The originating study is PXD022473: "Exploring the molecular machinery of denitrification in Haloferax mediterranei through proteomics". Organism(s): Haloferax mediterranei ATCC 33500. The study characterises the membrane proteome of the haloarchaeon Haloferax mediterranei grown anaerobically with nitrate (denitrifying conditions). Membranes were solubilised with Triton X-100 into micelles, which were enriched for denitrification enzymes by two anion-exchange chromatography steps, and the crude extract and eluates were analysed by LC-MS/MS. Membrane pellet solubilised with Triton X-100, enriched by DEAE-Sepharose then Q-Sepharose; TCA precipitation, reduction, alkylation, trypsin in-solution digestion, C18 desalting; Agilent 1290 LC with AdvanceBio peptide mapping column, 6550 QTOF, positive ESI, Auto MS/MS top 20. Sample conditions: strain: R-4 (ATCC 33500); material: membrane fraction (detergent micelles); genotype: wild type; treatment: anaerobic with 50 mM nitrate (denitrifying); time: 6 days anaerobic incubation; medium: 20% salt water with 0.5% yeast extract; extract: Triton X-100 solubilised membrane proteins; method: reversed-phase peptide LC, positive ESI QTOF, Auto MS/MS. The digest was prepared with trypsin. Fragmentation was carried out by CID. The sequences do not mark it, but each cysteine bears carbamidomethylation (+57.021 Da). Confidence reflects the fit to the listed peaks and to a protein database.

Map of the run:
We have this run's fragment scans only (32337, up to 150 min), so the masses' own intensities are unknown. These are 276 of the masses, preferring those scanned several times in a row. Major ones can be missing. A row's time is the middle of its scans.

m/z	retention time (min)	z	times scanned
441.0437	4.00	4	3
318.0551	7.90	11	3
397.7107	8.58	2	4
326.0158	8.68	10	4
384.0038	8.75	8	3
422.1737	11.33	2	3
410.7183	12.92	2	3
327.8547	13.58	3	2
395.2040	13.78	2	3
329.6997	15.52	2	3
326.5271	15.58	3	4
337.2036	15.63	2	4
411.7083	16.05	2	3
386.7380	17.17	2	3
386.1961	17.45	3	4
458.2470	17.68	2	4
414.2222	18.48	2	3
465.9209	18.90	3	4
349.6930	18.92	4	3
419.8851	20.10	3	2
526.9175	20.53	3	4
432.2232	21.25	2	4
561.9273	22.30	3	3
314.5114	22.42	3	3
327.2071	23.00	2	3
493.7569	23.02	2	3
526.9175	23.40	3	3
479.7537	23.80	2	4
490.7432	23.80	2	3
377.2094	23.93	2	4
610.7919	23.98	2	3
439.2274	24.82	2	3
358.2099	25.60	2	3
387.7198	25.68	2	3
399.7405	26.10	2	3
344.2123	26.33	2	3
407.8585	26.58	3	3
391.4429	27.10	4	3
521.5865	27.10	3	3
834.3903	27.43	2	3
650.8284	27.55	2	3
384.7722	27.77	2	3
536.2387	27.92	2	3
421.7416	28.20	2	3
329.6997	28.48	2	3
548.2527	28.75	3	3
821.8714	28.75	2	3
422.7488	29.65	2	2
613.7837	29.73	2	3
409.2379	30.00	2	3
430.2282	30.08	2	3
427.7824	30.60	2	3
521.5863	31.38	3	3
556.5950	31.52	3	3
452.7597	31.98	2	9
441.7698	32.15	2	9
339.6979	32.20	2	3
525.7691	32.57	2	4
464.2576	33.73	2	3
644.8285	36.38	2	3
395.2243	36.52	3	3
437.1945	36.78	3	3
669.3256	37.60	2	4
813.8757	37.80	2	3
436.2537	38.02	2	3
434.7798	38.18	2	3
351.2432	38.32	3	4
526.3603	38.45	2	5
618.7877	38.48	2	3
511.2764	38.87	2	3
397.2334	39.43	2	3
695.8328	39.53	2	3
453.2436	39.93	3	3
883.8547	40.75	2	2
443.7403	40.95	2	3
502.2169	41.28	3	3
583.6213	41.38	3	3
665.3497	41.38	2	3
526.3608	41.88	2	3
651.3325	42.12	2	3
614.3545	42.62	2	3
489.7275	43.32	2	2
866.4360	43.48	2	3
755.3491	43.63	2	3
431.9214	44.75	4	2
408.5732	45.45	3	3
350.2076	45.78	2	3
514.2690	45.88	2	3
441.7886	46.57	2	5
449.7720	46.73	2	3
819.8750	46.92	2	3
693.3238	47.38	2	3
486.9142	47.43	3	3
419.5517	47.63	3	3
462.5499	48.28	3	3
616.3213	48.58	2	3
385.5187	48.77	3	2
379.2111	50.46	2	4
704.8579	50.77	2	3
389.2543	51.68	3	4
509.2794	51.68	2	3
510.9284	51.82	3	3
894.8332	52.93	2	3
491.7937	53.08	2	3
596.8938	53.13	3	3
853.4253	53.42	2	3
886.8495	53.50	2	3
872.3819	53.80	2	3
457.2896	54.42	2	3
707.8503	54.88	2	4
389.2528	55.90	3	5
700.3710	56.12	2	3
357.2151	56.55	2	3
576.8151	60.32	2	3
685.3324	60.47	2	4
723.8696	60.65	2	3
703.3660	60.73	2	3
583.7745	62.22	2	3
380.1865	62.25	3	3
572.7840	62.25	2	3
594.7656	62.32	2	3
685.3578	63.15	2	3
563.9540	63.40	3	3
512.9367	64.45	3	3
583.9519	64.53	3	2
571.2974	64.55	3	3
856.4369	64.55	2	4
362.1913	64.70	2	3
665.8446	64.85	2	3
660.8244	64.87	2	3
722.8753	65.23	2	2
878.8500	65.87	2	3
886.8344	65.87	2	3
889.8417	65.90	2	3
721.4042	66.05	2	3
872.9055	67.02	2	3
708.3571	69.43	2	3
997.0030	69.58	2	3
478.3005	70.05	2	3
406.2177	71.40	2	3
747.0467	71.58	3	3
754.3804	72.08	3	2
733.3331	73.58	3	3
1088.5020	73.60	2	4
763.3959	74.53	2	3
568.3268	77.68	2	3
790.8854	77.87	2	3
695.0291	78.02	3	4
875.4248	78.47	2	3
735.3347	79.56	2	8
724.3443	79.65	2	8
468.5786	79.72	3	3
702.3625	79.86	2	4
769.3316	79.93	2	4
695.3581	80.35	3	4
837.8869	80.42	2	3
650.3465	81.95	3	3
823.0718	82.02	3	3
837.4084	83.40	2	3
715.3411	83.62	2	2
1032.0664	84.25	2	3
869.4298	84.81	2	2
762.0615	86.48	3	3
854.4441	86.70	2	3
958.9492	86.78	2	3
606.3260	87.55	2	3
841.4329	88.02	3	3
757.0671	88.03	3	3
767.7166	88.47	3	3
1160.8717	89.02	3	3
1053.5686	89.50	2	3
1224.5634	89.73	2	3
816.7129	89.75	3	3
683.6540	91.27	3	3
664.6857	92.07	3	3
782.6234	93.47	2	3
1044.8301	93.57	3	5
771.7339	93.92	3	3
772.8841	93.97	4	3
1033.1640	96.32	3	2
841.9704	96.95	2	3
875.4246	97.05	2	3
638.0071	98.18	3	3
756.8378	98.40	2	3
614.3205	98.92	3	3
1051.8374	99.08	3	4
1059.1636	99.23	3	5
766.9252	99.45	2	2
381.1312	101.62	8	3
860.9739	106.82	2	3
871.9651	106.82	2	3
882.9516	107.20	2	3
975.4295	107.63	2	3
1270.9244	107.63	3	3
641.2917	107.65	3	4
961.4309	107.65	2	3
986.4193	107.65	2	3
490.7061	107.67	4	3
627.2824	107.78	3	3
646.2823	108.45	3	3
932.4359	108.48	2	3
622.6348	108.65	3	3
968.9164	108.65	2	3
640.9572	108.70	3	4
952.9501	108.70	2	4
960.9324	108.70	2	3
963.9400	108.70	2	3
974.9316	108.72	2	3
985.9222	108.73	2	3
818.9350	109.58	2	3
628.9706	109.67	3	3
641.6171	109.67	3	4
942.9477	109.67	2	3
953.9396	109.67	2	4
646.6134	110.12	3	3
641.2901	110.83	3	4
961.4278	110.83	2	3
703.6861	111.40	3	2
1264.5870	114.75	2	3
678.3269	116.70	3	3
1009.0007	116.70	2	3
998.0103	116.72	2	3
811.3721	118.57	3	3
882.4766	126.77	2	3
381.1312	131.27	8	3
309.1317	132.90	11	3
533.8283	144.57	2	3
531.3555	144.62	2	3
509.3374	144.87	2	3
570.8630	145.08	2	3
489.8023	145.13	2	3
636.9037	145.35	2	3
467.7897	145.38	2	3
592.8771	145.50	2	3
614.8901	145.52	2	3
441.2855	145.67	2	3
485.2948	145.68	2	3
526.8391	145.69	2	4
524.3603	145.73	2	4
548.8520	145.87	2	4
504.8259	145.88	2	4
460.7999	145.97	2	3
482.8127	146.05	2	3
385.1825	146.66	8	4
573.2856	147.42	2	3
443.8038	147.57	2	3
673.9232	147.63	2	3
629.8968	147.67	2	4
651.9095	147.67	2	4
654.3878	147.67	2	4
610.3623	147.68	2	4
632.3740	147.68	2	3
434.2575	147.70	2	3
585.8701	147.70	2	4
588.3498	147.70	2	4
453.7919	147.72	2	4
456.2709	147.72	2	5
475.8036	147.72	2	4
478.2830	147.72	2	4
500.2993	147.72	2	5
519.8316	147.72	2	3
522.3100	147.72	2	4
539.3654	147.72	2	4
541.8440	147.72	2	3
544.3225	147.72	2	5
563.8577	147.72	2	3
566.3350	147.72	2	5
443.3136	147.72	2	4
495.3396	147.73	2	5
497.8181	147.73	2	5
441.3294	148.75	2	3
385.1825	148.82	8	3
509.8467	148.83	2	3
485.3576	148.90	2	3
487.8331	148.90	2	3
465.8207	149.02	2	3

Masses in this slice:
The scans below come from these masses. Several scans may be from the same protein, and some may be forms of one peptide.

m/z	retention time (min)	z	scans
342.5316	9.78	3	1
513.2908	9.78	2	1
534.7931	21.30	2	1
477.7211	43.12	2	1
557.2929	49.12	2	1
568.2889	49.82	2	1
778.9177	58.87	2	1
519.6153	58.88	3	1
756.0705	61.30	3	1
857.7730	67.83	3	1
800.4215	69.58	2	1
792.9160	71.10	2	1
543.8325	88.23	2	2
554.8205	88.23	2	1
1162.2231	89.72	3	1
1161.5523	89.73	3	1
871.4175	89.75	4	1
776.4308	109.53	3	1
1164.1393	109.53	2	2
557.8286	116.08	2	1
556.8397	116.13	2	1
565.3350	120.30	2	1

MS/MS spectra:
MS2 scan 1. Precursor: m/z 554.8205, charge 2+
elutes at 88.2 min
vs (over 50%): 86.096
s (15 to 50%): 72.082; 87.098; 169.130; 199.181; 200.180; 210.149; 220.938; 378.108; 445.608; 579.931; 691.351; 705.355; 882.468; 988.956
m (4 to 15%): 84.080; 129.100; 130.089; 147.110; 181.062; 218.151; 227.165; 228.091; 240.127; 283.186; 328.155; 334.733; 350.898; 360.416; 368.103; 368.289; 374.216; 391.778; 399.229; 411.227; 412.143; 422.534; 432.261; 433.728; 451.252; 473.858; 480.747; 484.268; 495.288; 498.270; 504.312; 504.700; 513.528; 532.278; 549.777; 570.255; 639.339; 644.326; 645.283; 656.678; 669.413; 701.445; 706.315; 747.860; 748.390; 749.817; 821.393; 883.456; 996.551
Top candidate: ILDGLFPIAK plus a sodium ion in place of a proton (+21.982 Da), site not determined
Est. probability: 0.35
Could also be: n/a
Labelled peaks: 86.096 [imm. L/I] | 87.098 [imm. L/I isotope] | 199.181 [a2] | 882.468 [y8] | 218.151 [y2] | 147.110 [y1] | 130.089 [y1-NH3] | 84.080 [imm. K-NH3]

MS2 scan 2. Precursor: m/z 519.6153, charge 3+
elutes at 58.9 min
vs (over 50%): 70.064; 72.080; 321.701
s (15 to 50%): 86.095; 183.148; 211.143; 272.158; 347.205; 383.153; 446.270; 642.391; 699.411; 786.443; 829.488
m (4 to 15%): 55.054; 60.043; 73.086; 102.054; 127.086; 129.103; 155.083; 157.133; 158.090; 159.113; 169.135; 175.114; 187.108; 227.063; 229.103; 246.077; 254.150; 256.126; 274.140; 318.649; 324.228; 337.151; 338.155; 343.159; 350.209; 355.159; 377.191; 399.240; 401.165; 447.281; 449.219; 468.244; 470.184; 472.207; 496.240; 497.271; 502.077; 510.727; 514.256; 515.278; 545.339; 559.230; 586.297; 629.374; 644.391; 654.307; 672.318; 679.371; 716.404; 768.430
Top candidate: EDGVIASVSGPVVTAR
Est. probability: 0.99
Could also be: n/a
Labelled peaks: 72.080 [imm. V] | 70.064 [imm. P] | 321.701 [y6 2+] | 642.391 [y6] | 446.270 [y4] | 786.443 [y8] | 383.153 [b4-H2O] | 86.095 [imm. L/I] | 272.158 [internal IAS] | 699.411 [y7] | 347.205 [y3] | 60.043 [imm. S] | 350.209 [y7 2+] | 496.240 [b5-H2O] | 158.090 [y1-NH3] | 254.150 [internal GPV] | 159.113 [internal SV-CO] | 545.339 [y5] | 187.108 [internal SV] | 227.063 [b2-H2O] | 256.126 [internal SVS-H2O] | 672.318 [b7] | 401.165 [b4] | 768.430 [y8-H2O] | 654.307 [b7-H2O] | 274.140 [internal SVS] | 102.054 [a1]

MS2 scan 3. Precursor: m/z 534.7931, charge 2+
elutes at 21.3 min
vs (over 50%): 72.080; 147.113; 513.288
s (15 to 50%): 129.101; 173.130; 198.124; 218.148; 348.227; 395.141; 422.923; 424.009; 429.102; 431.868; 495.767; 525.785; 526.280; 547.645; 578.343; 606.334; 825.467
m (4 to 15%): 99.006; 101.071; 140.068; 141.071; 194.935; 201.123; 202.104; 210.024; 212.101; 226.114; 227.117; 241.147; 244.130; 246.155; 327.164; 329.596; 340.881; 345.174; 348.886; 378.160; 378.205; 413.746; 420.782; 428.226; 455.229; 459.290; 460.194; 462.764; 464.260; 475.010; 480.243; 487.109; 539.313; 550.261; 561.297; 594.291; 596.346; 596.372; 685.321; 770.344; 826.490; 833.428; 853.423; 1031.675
Top candidate: [Carbamyl]-TVTQHQLAK
Est. probability: 0.90
Could also be: n/a
Labelled peaks: 147.113 [y1] | 72.080 [imm. V] | 218.148 [y2] | 526.280 [precursor-NH3 2+] | 525.785 [precursor-H2O 2+] | 825.467 [y7] | 129.101 [y1-H2O] | 201.123 [y2-NH3] | 226.114 [b2-H2O] | 327.164 [b3-H2O] | 459.290 [y4] | 244.130 [b2] | 345.174 [b3] | 101.071 [imm. Q] | 833.428 [b7-H2O] | 596.346 [y5] | 455.229 [b4-H2O] | 462.764 [y8 2+]

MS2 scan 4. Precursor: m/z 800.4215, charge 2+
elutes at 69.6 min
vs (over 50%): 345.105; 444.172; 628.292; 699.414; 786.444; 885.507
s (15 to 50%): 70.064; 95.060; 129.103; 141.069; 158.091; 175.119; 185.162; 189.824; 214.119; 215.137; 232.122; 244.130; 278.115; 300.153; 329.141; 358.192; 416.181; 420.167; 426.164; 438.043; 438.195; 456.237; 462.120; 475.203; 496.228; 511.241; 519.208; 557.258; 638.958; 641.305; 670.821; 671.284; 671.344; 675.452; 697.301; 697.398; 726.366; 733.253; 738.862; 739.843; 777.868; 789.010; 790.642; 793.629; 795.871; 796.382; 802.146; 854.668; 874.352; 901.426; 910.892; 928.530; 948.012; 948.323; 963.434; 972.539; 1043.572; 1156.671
Relative to scan 2, this peptide measures about 43.00 Da heavier. Recurring here: scan 2's y7 and y8. Moved by the same mass: scan 2's b4 to 444.172.
Top candidate: [Carbamyl]-EDGVIASVSGPVVTAR
Est. probability: 0.90
Could also be: n/a
Labelled peaks: 786.444 [y8] | 444.172 [b4] | 345.105 [b3] | 699.414 [y7] | 885.507 [y9] | 628.292 [b6] | 972.539 [y10] | 557.258 [b5] | 796.382 [b8-H2O] | 1043.572 [y11] | 426.164 [b4-H2O] | 697.301 [b7-H2O] | 175.119 [y1] | 244.130 [internal VSG] | 70.064 [imm. P] | 1156.671 [y12] | 158.091 [y1-NH3] | 901.426 [b9]

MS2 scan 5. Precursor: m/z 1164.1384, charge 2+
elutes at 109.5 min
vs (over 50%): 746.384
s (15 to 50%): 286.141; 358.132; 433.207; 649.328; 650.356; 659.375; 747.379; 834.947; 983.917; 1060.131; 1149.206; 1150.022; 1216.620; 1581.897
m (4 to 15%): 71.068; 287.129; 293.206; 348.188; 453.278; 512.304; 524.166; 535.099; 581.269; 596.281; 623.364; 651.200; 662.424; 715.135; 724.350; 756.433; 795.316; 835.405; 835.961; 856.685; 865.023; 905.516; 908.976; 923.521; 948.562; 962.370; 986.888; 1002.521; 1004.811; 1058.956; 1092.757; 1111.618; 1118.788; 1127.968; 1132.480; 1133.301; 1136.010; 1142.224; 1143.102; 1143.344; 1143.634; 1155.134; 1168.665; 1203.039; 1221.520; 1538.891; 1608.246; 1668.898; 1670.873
Top candidate: ILDGLFPIAK[Carbamyl]GGTAAIPGPFGSGK
Est. probability: 0.40
Could also be: n/a
Labelled peaks: 746.384 [y8] | 659.375 [b6] | 834.947 [y18 2+] | 433.207 [internal DGLF] | 1216.620 [y14] | 649.328 [y7] | 1581.897 [b16] | 512.304 [b5] | 1155.134 [precursor-H2O 2+] | 453.278 [internal PIAK[Carbamyl]] | 1168.665 [b11] | 756.433 [b7] | 1668.898 [y18] | 348.188 [y4]

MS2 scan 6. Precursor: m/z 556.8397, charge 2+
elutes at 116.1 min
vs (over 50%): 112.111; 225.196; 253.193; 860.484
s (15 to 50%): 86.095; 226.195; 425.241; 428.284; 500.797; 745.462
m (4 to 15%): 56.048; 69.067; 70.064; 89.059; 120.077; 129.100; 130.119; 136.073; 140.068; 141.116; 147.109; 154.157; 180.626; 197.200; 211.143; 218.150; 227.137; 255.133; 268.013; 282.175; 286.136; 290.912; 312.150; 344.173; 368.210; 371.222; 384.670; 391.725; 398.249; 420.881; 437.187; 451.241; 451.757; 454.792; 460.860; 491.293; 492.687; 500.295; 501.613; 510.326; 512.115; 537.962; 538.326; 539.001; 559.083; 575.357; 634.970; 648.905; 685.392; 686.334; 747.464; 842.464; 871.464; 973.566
Top candidate: [Delta:H(2)C(2)]-ILDGLFPIAK
Est. probability: 0.70
Could also be: n/a
Labelled peaks: 225.196 [a2] | 860.484 [y8] | 112.111 [a1] | 253.193 [b2] | 745.462 [y7] | 428.284 [y4] | 425.241 [b4] | 86.095 [imm. L/I] | 575.357 [y5] | 538.326 [b5] | 70.064 [imm. P] | 685.392 [b6] | 510.326 [a5] | 973.566 [y9] | 211.143 [internal PI] | 218.150 [y2]

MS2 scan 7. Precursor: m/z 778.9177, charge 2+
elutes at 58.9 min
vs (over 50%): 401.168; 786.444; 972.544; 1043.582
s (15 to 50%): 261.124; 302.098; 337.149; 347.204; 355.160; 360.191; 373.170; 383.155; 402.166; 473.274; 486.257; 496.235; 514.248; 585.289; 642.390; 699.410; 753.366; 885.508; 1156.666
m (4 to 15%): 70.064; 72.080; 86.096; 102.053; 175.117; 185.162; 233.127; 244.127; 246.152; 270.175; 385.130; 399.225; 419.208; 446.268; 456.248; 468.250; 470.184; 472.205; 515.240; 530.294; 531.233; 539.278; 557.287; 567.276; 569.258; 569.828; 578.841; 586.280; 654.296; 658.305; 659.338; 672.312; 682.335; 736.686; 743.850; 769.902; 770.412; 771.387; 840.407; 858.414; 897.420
The same neutral mass as scan 2, at another charge and at about the same time. Recurring here: that scan's b4, b7, y3, y4, y6, y7 and y8.
Top candidate: EDGVIASVSGPVVTAR
Est. probability: 0.99
Could also be: n/a
Labelled peaks: 786.444 [y8] | 1043.582 [y11] | 972.544 [y10] | 401.168 [b4] | 699.410 [y7] | 373.170 [a4] | 383.155 [b4-H2O] | 514.248 [b5] | 1156.666 [y12] | 347.204 [y3] | 302.098 [b3] | 496.235 [b5-H2O] | 885.508 [y9] | 486.257 [a5] | 753.366 [b8-H2O] | 585.289 [b6] | 642.390 [y6] | 567.276 [b6-H2O] | 72.080 [imm. V] | 770.412 [precursor-NH3 2+] | 769.902 [precursor-H2O 2+] | 86.096 [imm. L/I] | 246.152 [y2] | 557.287 [a6] | 70.064 [imm. P] | 771.387 [b8] | 578.841 [y12 2+] | 175.117 [y1] | 672.312 [b7] | 858.414 [b9] | 569.828 [y12-H2O 2+] | 897.420 [b10-H2O] | 244.127 [internal VSG] | 102.053 [a1] | 446.268 [y4] | 840.407 [b9-H2O]

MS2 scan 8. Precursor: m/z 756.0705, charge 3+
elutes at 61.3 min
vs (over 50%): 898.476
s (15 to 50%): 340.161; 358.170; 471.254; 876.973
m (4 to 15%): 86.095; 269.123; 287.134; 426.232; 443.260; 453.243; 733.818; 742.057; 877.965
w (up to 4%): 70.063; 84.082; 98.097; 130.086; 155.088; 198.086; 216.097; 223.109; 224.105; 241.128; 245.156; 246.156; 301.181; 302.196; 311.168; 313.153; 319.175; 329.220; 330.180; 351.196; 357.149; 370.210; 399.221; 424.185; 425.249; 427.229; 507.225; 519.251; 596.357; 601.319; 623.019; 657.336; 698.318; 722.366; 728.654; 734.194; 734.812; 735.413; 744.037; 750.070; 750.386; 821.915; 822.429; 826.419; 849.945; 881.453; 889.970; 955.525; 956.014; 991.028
Top candidate: no reliable match

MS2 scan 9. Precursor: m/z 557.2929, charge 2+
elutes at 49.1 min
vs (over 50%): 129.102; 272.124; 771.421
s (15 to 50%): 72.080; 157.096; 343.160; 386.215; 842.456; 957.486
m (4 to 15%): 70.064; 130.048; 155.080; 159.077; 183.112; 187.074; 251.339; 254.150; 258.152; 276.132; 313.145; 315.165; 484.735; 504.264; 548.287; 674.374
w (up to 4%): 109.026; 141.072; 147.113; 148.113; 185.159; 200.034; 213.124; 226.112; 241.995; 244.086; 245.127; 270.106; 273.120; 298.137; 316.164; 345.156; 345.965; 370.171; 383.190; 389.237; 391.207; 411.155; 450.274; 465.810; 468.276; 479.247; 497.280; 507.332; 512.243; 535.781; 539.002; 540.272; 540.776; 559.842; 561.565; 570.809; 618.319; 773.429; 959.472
Top candidate: GVDAPGIDLEK
Est. probability: 0.99
Could also be: n/a
Labelled peaks: 771.421 [y7] | 129.102 [a2] | 272.124 [b3] | 157.096 [b2] | 957.486 [y9] | 343.160 [b4] | 386.215 [y7 2+] | 72.080 [imm. V] | 842.456 [y8] | 548.287 [precursor-H2O 2+] | 315.165 [a4] | 155.080 [internal PG] | 70.064 [imm. P] | 504.264 [y4] | 674.374 [y6] | 147.113 [y1] | 389.237 [y3] | 383.190 [internal VDAP] | 479.247 [y9 2+]

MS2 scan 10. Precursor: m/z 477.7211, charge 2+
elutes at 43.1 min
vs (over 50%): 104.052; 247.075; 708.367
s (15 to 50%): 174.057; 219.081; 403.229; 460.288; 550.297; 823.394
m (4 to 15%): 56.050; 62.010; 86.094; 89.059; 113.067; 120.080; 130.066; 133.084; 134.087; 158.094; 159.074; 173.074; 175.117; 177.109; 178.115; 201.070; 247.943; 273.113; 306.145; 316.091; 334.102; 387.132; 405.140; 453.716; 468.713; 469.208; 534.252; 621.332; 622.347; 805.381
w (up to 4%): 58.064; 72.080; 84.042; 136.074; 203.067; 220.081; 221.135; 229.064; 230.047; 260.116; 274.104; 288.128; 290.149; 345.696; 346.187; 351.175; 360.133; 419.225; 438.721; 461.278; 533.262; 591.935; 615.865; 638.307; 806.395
Top candidate: MDSAFLDR
Est. probability: 0.99
Could also be: n/a
Labelled peaks: 104.052 [imm. M] | 247.075 [b2] | 708.367 [y6] | 823.394 [y7] | 550.297 [y4] | 403.229 [y3] | 219.081 [a2] | 387.132 [b4-H2O] | 175.117 [y1] | 468.713 [precursor-H2O 2+] | 334.102 [b3] | 621.332 [y5] | 316.091 [b3-H2O] | 805.381 [y7-H2O] | 469.208 [precursor-NH3 2+] | 86.094 [imm. L/I] | 306.145 [internal SAF] | 120.080 [imm. F] | 158.094 [y1-NH3] | 405.140 [b4] | 203.067 [internal DS] | 533.262 [y4-NH3] | 290.149 [y2] | 274.104 [internal DSA] | 419.225 [internal SAFL] | 229.064 [b2-H2O]

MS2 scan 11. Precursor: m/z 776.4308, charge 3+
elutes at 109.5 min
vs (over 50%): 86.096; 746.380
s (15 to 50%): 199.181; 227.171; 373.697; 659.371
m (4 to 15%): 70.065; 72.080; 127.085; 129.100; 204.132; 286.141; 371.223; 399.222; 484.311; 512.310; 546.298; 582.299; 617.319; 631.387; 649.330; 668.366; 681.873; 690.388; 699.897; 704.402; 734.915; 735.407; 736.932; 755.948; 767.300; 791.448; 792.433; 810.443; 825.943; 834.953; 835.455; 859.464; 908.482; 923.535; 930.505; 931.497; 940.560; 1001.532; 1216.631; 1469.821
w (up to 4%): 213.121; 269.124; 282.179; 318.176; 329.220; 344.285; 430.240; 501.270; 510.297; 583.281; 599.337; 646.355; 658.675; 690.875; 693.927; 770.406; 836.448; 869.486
Top candidate: ILDGLFPIAK[Carbamyl]GGTAAIPGPFGSGK
Est. probability: 0.90
Could also be: n/a
Labelled peaks: 746.380 [y8] | 86.096 [imm. L/I] | 199.181 [a2] | 373.697 [y8 2+] | 227.171 [b2] | 659.371 [b6] | 930.505 [y10] | 512.310 [b5] | 399.222 [b4] | 859.464 [y9] | 286.141 [internal LDG] | 70.065 [imm. P] | 835.455 [y18 2+ isotope] | 908.482 [y19 2+] | 649.330 [y7] | 129.100 [y1-H2O] | 734.915 [b15 2+] | 834.953 [y18 2+] | 204.132 [y2] | 484.311 [a5] | 825.943 [y18-H2O 2+] | 1001.532 [y11] | 690.388 [b14-H2O 2+] | 791.448 [b16 2+] | 940.560 [b9] | 1216.631 [y14] | 501.270 [y11 2+] | 510.297 [internal PIAK[Carbamyl]G] | 282.179 [internal PIA] | 430.240 [y9 2+] | 690.875 [b14-NH3 2+]

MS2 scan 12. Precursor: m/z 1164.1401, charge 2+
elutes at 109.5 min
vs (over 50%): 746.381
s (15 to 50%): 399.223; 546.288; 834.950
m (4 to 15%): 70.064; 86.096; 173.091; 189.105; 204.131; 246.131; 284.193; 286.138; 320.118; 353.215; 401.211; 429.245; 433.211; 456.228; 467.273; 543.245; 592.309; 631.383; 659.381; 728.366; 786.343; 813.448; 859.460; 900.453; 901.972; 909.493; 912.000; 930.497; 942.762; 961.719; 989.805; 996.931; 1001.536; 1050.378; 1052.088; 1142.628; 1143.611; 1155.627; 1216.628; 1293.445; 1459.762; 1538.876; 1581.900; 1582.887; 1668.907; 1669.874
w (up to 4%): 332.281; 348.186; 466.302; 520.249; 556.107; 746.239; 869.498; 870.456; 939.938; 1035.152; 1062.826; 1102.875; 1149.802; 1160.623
Top candidate: ILDGLFPIAK[Carbamyl]GGTAAIPGPFGSGK
Est. probability: 0.40
Could also be: n/a
Labelled peaks: 746.381 [y8] | 399.223 [b4] | 834.950 [y18 2+] | 659.381 [b6] | 1216.628 [y14] | 859.460 [y9] | 728.366 [y8-H2O] | 353.215 [internal AAIP] | 1581.900 [b16] | 1155.627 [precursor-NH3 2+] | 86.096 [imm. L/I] | 1668.907 [y18] | 286.138 [internal LDG] | 70.064 [imm. P] | 429.245 [internal FPIA] | 631.383 [a6] | 930.497 [y10] | 1001.536 [y11] | 204.131 [y2] | 592.309 [y6] | 173.091 [internal TA] | 869.498 [b8] | 348.186 [y4]

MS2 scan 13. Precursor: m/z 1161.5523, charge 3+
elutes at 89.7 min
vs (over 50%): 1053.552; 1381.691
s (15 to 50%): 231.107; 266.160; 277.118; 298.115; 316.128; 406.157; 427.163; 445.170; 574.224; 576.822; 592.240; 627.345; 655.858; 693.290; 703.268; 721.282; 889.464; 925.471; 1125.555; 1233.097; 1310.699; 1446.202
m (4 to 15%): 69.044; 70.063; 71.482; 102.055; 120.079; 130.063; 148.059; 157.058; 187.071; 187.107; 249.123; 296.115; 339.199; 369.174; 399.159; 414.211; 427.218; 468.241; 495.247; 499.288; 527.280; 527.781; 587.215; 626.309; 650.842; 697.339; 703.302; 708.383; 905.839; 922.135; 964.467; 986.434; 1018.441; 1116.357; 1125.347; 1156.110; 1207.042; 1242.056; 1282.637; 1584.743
Top candidate: EWEFEPTVSEGDEVAPGDVVGTVPETVTIEHK
Est. probability: 0.90
Could also be: n/a
Labelled peaks: 1381.691 [y27 2+] | 1053.552 [y9] | 721.282 [b5] | 316.128 [b2] | 298.115 [b2-H2O] | 889.464 [y17 2+] | 427.163 [b3-H2O] | 1233.097 [y24 2+] | 574.224 [b4-H2O] | 445.170 [b3] | 627.345 [y5] | 576.822 [y10 2+] | 703.268 [b5-H2O] | 592.240 [b4] | 266.160 [y2-H2O] | 406.157 [internal EFE] | 655.858 [y12 2+] | 1446.202 [y28 2+] | 277.118 [internal EF] | 1310.699 [y12] | 693.290 [a5] | 120.079 [imm. F] | 369.174 [internal PGDV] | 187.071 [internal EG] | 468.241 [internal PGDVV] | 70.063 [imm. P] | 1282.637 [y25 2+] | 527.280 [y9 2+] | 249.123 [internal EF-CO] | 1018.441 [b8] | 102.055 [a1] | 187.107 [internal VS] | 427.218 [internal EPTV]

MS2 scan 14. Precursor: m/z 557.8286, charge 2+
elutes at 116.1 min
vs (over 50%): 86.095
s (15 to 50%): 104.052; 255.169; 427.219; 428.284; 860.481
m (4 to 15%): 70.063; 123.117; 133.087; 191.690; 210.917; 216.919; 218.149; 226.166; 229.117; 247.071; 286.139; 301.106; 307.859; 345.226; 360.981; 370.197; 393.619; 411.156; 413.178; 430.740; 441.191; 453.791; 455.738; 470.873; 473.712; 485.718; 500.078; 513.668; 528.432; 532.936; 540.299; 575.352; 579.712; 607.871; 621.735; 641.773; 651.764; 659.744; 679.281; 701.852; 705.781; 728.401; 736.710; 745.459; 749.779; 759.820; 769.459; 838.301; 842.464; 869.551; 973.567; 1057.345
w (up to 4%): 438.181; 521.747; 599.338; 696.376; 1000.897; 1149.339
Top candidate: [Formyl]-ILDGLFPIAK
Est. probability: 0.85
Could also be: n/a
Labelled peaks: 86.095 [imm. L/I] | 428.284 [y4] | 860.481 [y8] | 255.169 [b2] | 427.219 [b4] | 745.459 [y7] | 70.063 [imm. P] | 430.740 [y8 2+] | 575.352 [y5] | 842.464 [y8-H2O] | 218.149 [y2] | 540.299 [b5] | 973.567 [y9] | 370.197 [b3] | 286.139 [internal LDG] | 229.117 [internal LD]

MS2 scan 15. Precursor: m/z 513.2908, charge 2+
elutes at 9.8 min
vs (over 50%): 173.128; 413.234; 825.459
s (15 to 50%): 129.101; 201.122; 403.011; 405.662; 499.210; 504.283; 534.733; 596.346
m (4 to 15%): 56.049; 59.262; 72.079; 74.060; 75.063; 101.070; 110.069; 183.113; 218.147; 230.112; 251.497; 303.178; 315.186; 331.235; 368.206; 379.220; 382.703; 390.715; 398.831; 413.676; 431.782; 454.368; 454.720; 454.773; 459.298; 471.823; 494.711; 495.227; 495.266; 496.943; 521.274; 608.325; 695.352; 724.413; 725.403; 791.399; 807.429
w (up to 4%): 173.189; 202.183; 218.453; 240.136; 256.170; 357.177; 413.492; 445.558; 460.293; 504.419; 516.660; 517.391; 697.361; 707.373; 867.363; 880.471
Against scan 3, this peptide measures about 43.00 Da lighter. The peaks in common include scan 3's y2, y4, y5 and y7. Shifted by that mass: that scan's b2 to 201.122.
Top candidate: TVTQHQLAK
Est. probability: 0.99
Could also be: n/a
Labelled peaks: 173.128 [a2] | 413.234 [y7 2+] | 825.459 [y7] | 201.122 [b2] | 504.283 [precursor-H2O 2+] | 596.346 [y5] | 110.069 [imm. H] | 459.298 [y4] | 72.079 [imm. V] | 724.413 [y6] | 218.147 [y2] | 101.070 [imm. Q] | 791.399 [b7-NH3] | 183.113 [b2-H2O] | 230.112 [internal TQ] | 695.352 [b6] | 331.235 [y3] | 74.060 [a1] | 707.373 [y6-NH3]

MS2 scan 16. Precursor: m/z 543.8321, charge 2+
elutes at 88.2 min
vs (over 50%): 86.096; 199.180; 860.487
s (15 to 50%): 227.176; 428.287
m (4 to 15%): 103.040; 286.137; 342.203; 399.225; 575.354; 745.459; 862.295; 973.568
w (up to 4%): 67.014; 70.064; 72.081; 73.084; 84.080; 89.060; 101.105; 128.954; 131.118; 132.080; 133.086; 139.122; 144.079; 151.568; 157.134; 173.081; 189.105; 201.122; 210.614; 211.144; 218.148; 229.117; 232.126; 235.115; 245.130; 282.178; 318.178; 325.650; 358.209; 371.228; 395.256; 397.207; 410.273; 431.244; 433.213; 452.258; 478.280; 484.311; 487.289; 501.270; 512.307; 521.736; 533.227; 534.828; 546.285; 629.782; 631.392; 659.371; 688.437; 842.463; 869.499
Relative to scan 14, the neutral mass is about 27.99 Da lighter. Recurring here: scan 14's y2, y4, y5, y7, y8 and y9. Moved by the same mass: scan 14's b2 to 227.176, b3 to 342.203, b4 to 399.225, b5 to 512.307.
Top candidate: ILDGLFPIAK
Est. probability: 0.99
Could also be: n/a
Labelled peaks: 86.096 [imm. L/I] | 199.180 [a2] | 860.487 [y8] | 227.176 [b2] | 428.287 [y4] | 575.354 [y5] | 745.459 [y7] | 399.225 [b4] | 973.568 [y9] | 342.203 [b3] | 286.137 [internal LDG] | 229.117 [internal LD] | 211.144 [internal PI] | 218.148 [y2] | 282.178 [internal PIA] | 70.064 [imm. P] | 484.311 [a5] | 688.437 [y6] | 512.307 [b5] | 842.463 [y8-H2O] | 478.280 [y9-H2O 2+] | 201.122 [y2-NH3] | 84.080 [imm. K-NH3] | 534.828 [precursor-H2O 2+] | 358.209 [internal LFP] | 869.499 [b8] | 487.289 [y9 2+] | 318.178 [internal GLF] | 371.228 [a4] | 410.273 [y4-H2O] | 245.130 [internal FP] | 659.371 [b6]

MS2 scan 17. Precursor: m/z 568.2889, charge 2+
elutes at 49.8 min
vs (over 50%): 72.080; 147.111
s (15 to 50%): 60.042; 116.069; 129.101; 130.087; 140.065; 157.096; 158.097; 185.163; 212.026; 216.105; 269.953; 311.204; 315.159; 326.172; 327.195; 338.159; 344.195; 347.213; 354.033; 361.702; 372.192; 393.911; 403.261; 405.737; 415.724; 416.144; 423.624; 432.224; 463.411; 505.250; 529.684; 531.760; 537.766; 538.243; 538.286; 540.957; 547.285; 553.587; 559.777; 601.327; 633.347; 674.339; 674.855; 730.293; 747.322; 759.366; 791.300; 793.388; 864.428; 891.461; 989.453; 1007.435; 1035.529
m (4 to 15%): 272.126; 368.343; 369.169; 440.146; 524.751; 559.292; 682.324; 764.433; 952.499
Top candidate: not identified

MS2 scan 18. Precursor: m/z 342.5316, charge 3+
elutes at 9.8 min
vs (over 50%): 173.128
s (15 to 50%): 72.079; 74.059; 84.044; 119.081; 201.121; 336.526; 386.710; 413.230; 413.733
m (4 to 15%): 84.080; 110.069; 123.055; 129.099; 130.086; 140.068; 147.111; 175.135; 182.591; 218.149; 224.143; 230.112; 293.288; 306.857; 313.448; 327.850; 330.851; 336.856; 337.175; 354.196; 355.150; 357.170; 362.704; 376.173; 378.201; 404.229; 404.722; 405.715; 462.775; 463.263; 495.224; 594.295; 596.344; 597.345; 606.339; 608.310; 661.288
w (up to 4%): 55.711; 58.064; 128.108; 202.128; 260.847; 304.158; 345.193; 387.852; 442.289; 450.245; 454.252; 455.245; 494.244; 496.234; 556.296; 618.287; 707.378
Same neutral mass as scan 15, in a different charge state and at about the same time. Recurring here: that scan's b2, y2, y5 and y7 2+.
Top candidate: TVTQHQLAK
Est. probability: 0.99
Could also be: n/a
Labelled peaks: 173.128 [a2] | 413.230 [y7 2+] | 336.526 [precursor-H2O 3+] | 201.121 [b2] | 74.059 [y1 2+] | 84.044 [imm. Q-NH3] | 72.079 [imm. V] | 129.099 [y1-H2O] | 362.704 [y6 2+] | 354.196 [y6-NH3 2+] | 84.080 [imm. K-NH3] | 218.149 [y2] | 230.112 [internal TQ] | 110.069 [imm. H] | 147.111 [y1] | 495.224 [internal TQHQ] | 130.086 [y1-NH3] | 336.856 [precursor-NH3 3+] | 404.722 [b7 2+] | 404.229 [y7-H2O 2+] | 596.344 [y5] | 454.252 [y8-NH3 2+] | 707.378 [y6-NH3]

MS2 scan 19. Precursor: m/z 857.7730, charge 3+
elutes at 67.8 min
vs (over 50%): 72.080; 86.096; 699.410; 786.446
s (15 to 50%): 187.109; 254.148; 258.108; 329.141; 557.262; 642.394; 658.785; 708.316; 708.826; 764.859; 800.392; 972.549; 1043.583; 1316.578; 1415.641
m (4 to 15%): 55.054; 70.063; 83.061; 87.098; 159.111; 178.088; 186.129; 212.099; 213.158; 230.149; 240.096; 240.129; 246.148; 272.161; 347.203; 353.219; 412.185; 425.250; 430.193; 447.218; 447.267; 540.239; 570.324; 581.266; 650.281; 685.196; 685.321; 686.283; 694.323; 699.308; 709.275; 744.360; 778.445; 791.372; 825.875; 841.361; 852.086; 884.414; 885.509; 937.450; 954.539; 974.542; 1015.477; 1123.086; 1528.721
Against scan 2, this peptide measures about 1014.47 Da heavier. Recurring here: scan 2's y3, y6, y7 and y8. Shifted by that mass: that scan's b4 to 1415.641 (b13 here).
Top candidate: [Acetyl]-SQATQDSVREDGVIASVSGPVVTAR
Est. probability: 0.99
Could also be: n/a
Labelled peaks: 786.446 [y8] | 72.080 [imm. V] | 699.410 [y7] | 86.096 [imm. L/I] | 972.549 [y10] | 708.316 [b13 2+] | 1043.583 [y11] | 764.859 [b14 2+] | 329.141 [b3] | 658.785 [b12 2+] | 258.108 [b2] | 642.394 [y6] | 1316.578 [b12] | 1415.641 [b13] | 254.148 [internal GPV] | 800.392 [b15 2+] | 187.109 [internal SV] | 347.203 [y3] | 884.414 [b17-H2O 2+] | 430.193 [b4] | 70.063 [imm. P] | 240.096 [b2-H2O] | 885.509 [y9] | 699.308 [b13-H2O 2+] | 1015.477 [b9] | 570.324 [y12-NH3 2+] | 650.281 [b12-NH3 2+] | 841.361 [b8-H2O] | 852.086 [precursor-NH3 3+] | 791.372 [b15-H2O 2+] | 954.539 [y10-H2O] | 412.185 [b4-H2O] | 87.098 [imm. L/I isotope] | 1528.721 [b14] | 159.111 [internal SV-CO] | 353.219 [internal GPVV] | 272.161 [internal IAS] | 213.158 [internal VI] | 540.239 [b5-H2O]

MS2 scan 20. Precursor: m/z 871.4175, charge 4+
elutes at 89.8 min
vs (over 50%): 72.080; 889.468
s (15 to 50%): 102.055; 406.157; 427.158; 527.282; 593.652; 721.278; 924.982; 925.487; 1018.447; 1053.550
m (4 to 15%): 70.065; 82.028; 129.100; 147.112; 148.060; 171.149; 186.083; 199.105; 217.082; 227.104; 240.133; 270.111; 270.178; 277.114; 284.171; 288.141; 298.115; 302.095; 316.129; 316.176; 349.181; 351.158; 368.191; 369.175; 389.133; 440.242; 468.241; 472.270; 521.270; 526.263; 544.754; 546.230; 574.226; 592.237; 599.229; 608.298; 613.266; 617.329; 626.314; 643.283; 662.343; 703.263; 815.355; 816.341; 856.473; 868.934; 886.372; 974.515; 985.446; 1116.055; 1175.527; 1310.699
Same neutral mass as scan 13, at another charge and at about the same time. Recurring here: scan 13's b2, b4, b5, b8, y9, y9 2+, y12 and y17 2+.
Top candidate: EWEFEPTVSEGDEVAPGDVVGTVPETVTIEHK
Est. probability: 0.90
Could also be: n/a
Labelled peaks: 72.080 [imm. V] | 889.468 [y17 2+] | 1053.550 [y9] | 925.487 [y18 2+ isotope] | 924.982 [y18 2+] | 721.278 [b5] | 427.158 [b3-H2O] | 527.282 [y9 2+] | 406.157 [internal EFE] | 102.055 [a1] | 1018.447 [b8] | 1310.699 [y12] | 284.171 [y2] | 147.112 [y1] | 468.241 [internal PGDVV] | 129.100 [y1-H2O] | 298.115 [b2-H2O] | 369.175 [internal PGDV] | 70.065 [imm. P] | 974.515 [y19 2+] | 592.237 [b4] | 199.105 [internal PT] | 574.226 [b4-H2O] | 316.129 [b2] | 302.095 [internal EGD] | 1116.055 [y22-H2O 2+] | 703.263 [b5-H2O] | 217.082 [internal SE]

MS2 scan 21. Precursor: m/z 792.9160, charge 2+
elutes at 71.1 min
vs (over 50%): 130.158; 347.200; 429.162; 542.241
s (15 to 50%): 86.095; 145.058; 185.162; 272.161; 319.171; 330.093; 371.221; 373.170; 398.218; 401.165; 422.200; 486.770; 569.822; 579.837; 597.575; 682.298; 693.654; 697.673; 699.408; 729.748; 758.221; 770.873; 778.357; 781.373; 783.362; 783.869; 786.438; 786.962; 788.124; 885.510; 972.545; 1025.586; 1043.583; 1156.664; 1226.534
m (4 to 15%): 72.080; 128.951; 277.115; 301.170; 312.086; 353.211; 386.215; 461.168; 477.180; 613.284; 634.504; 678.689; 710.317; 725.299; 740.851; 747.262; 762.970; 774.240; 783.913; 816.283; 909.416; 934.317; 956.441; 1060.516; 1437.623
Compared with scan 2, this peptide measures about 27.99 Da heavier. Recurring here: scan 2's y3, y7 and y8. Shifted by that mass: scan 2's b4 to 429.162.
Top candidate: [Formyl]-EDGVIASVSGPVVTAR
Est. probability: 0.90
Could also be: n/a
Labelled peaks: 429.162 [b4] | 542.241 [b5] | 347.200 [y3] | 885.510 [y9] | 699.408 [y7] | 786.438 [y8] | 86.095 [imm. L/I] | 972.545 [y10] | 330.093 [b3] | 781.373 [b8-H2O] | 1043.583 [y11] | 401.165 [a4] | 682.298 [b7-H2O] | 1156.664 [y12] | 1025.586 [y11-H2O] | 569.822 [y12-H2O 2+] | 272.161 [internal IAS] | 486.770 [y10 2+] | 783.913 [precursor-H2O 2+] | 312.086 [b3-H2O] | 613.284 [b6] | 72.080 [imm. V]

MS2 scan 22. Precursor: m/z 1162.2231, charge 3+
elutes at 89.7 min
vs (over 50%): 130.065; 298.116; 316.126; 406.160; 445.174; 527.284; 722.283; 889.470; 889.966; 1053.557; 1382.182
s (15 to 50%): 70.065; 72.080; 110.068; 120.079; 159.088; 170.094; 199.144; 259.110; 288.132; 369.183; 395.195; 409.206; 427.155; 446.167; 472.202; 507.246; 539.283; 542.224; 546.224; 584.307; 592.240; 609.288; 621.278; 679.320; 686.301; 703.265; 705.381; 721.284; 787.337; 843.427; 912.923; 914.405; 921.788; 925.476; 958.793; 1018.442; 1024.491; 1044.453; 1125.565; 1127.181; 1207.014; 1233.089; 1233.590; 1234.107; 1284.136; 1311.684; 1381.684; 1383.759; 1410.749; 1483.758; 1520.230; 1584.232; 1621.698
Top candidate: EWEFEPTVSEGDEVAPGDVVGTVPETVTIEHK with an M+2 precursor
Est. probability: 0.90
Could also be: n/a
Labelled peaks: 1382.182 [y27 2+ isotope] | 298.116 [b2-H2O] | 1053.557 [y9] | 889.966 [y17 2+ isotope] | 445.174 [b3] | 527.284 [y9 2+] | 889.470 [y17 2+] | 316.126 [b2] | 406.160 [internal EFE] | 722.283 [b5 isotope] | 1233.590 [y24 2+ isotope] | 592.240 [b4] | 72.080 [imm. V] | 721.284 [b5] | 1381.684 [y27 2+] | 427.155 [b3-H2O] | 705.381 [y13 2+] | 70.065 [imm. P] | 703.265 [b5-H2O] | 288.132 [a2] | 1233.089 [y24 2+] | 1018.442 [b8] | 120.079 [imm. F] | 110.068 [imm. H]

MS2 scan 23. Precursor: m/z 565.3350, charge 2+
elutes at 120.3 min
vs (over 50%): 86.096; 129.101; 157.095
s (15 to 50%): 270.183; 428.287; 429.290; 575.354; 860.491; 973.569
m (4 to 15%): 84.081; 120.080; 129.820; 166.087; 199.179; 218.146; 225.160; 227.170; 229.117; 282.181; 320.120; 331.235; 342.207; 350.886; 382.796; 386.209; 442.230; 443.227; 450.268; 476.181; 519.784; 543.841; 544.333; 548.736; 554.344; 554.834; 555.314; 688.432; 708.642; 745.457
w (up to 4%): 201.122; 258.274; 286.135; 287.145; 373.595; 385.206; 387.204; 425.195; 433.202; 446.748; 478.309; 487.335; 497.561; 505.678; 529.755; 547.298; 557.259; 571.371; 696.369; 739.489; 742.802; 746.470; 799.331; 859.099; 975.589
Compared with scan 16, the neutral mass is about 43.01 Da heavier. Shared peaks include scan 16's y2, y4, y5, y6, y7, y8 and y9. Moved by the same mass: that scan's b2 to 270.183, b3 to 385.206, b4 to 442.230, b5 to 555.314.
Top candidate: [Carbamyl]-ILDGLFPIAK
Est. probability: 0.90
Could also be: n/a
Labelled peaks: 129.101 [a1] | 86.096 [imm. L/I] | 157.095 [b1] | 860.491 [y8] | 575.354 [y5] | 973.569 [y9] | 270.183 [b2] | 428.287 [y4] | 745.457 [y7] | 218.146 [y2] | 229.117 [internal LD] | 120.080 [imm. F] | 555.314 [b5] | 442.230 [b4] | 331.235 [y3] | 688.432 [y6] | 282.181 [internal PIA] | 84.081 [imm. K-NH3] | 201.122 [y2-NH3] | 385.206 [b3]

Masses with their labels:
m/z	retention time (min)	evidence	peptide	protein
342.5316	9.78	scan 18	TVTQHQLAK	atpA
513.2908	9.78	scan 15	TVTQHQLAK	atpA
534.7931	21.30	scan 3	[Carbamyl]-TVTQHQLAK	atpA
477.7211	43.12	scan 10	MDSAFLDR	atpA
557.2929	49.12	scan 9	GVDAPGIDLEK	atpA
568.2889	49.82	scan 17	not assigned	-
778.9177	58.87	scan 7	EDGVIASVSGPVVTAR	atpA
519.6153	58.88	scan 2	EDGVIASVSGPVVTAR	atpA
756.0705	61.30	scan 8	not assigned	-
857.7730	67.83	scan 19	[Acetyl]-SQATQDSVREDGVIASVSGPVVTAR	atpA
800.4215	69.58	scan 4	[Carbamyl]-EDGVIASVSGPVVTAR	atpA
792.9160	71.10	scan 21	[Formyl]-EDGVIASVSGPVVTAR	atpA
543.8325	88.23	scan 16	ILDGLFPIAK	atpA
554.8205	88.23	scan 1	ILDGLFPIAK with a sodium ion in place of a proton (+21.982 Da) (unlocalised) (only a guess)	atpA, if the peptide is right
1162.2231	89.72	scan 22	EWEFEPTVSEGDEVAPGDVVGTVPETVTIEHK with an M+2 precursor	atpA
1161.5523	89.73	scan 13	EWEFEPTVSEGDEVAPGDVVGTVPETVTIEHK	atpA
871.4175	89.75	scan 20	EWEFEPTVSEGDEVAPGDVVGTVPETVTIEHK	atpA
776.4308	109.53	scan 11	ILDGLFPIAK[Carbamyl]GGTAAIPGPFGSGK	atpA
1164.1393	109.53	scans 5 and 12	ILDGLFPIAK[Carbamyl]GGTAAIPGPFGSGK (only a guess)	atpA, if the peptide is right
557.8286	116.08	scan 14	[Formyl]-ILDGLFPIAK	atpA
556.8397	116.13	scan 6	[Delta:H(2)C(2)]-ILDGLFPIAK (uncertain)	atpA, if the peptide is right
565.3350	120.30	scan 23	[Carbamyl]-ILDGLFPIAK	atpA

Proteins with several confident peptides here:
- Scans 2, 3, 4, 7, 9, 10, 11, 13, 14, 15, 16, 18, 19, 20, 21, 22 and 23: 8 peptides of A-type ATP synthase subunit A (atpA, I3R1D1). These scans cover residues 2-26, 106-156 and 221-253 of its 586 residues. Scans 1, 5, 6 and 12 may belong here too.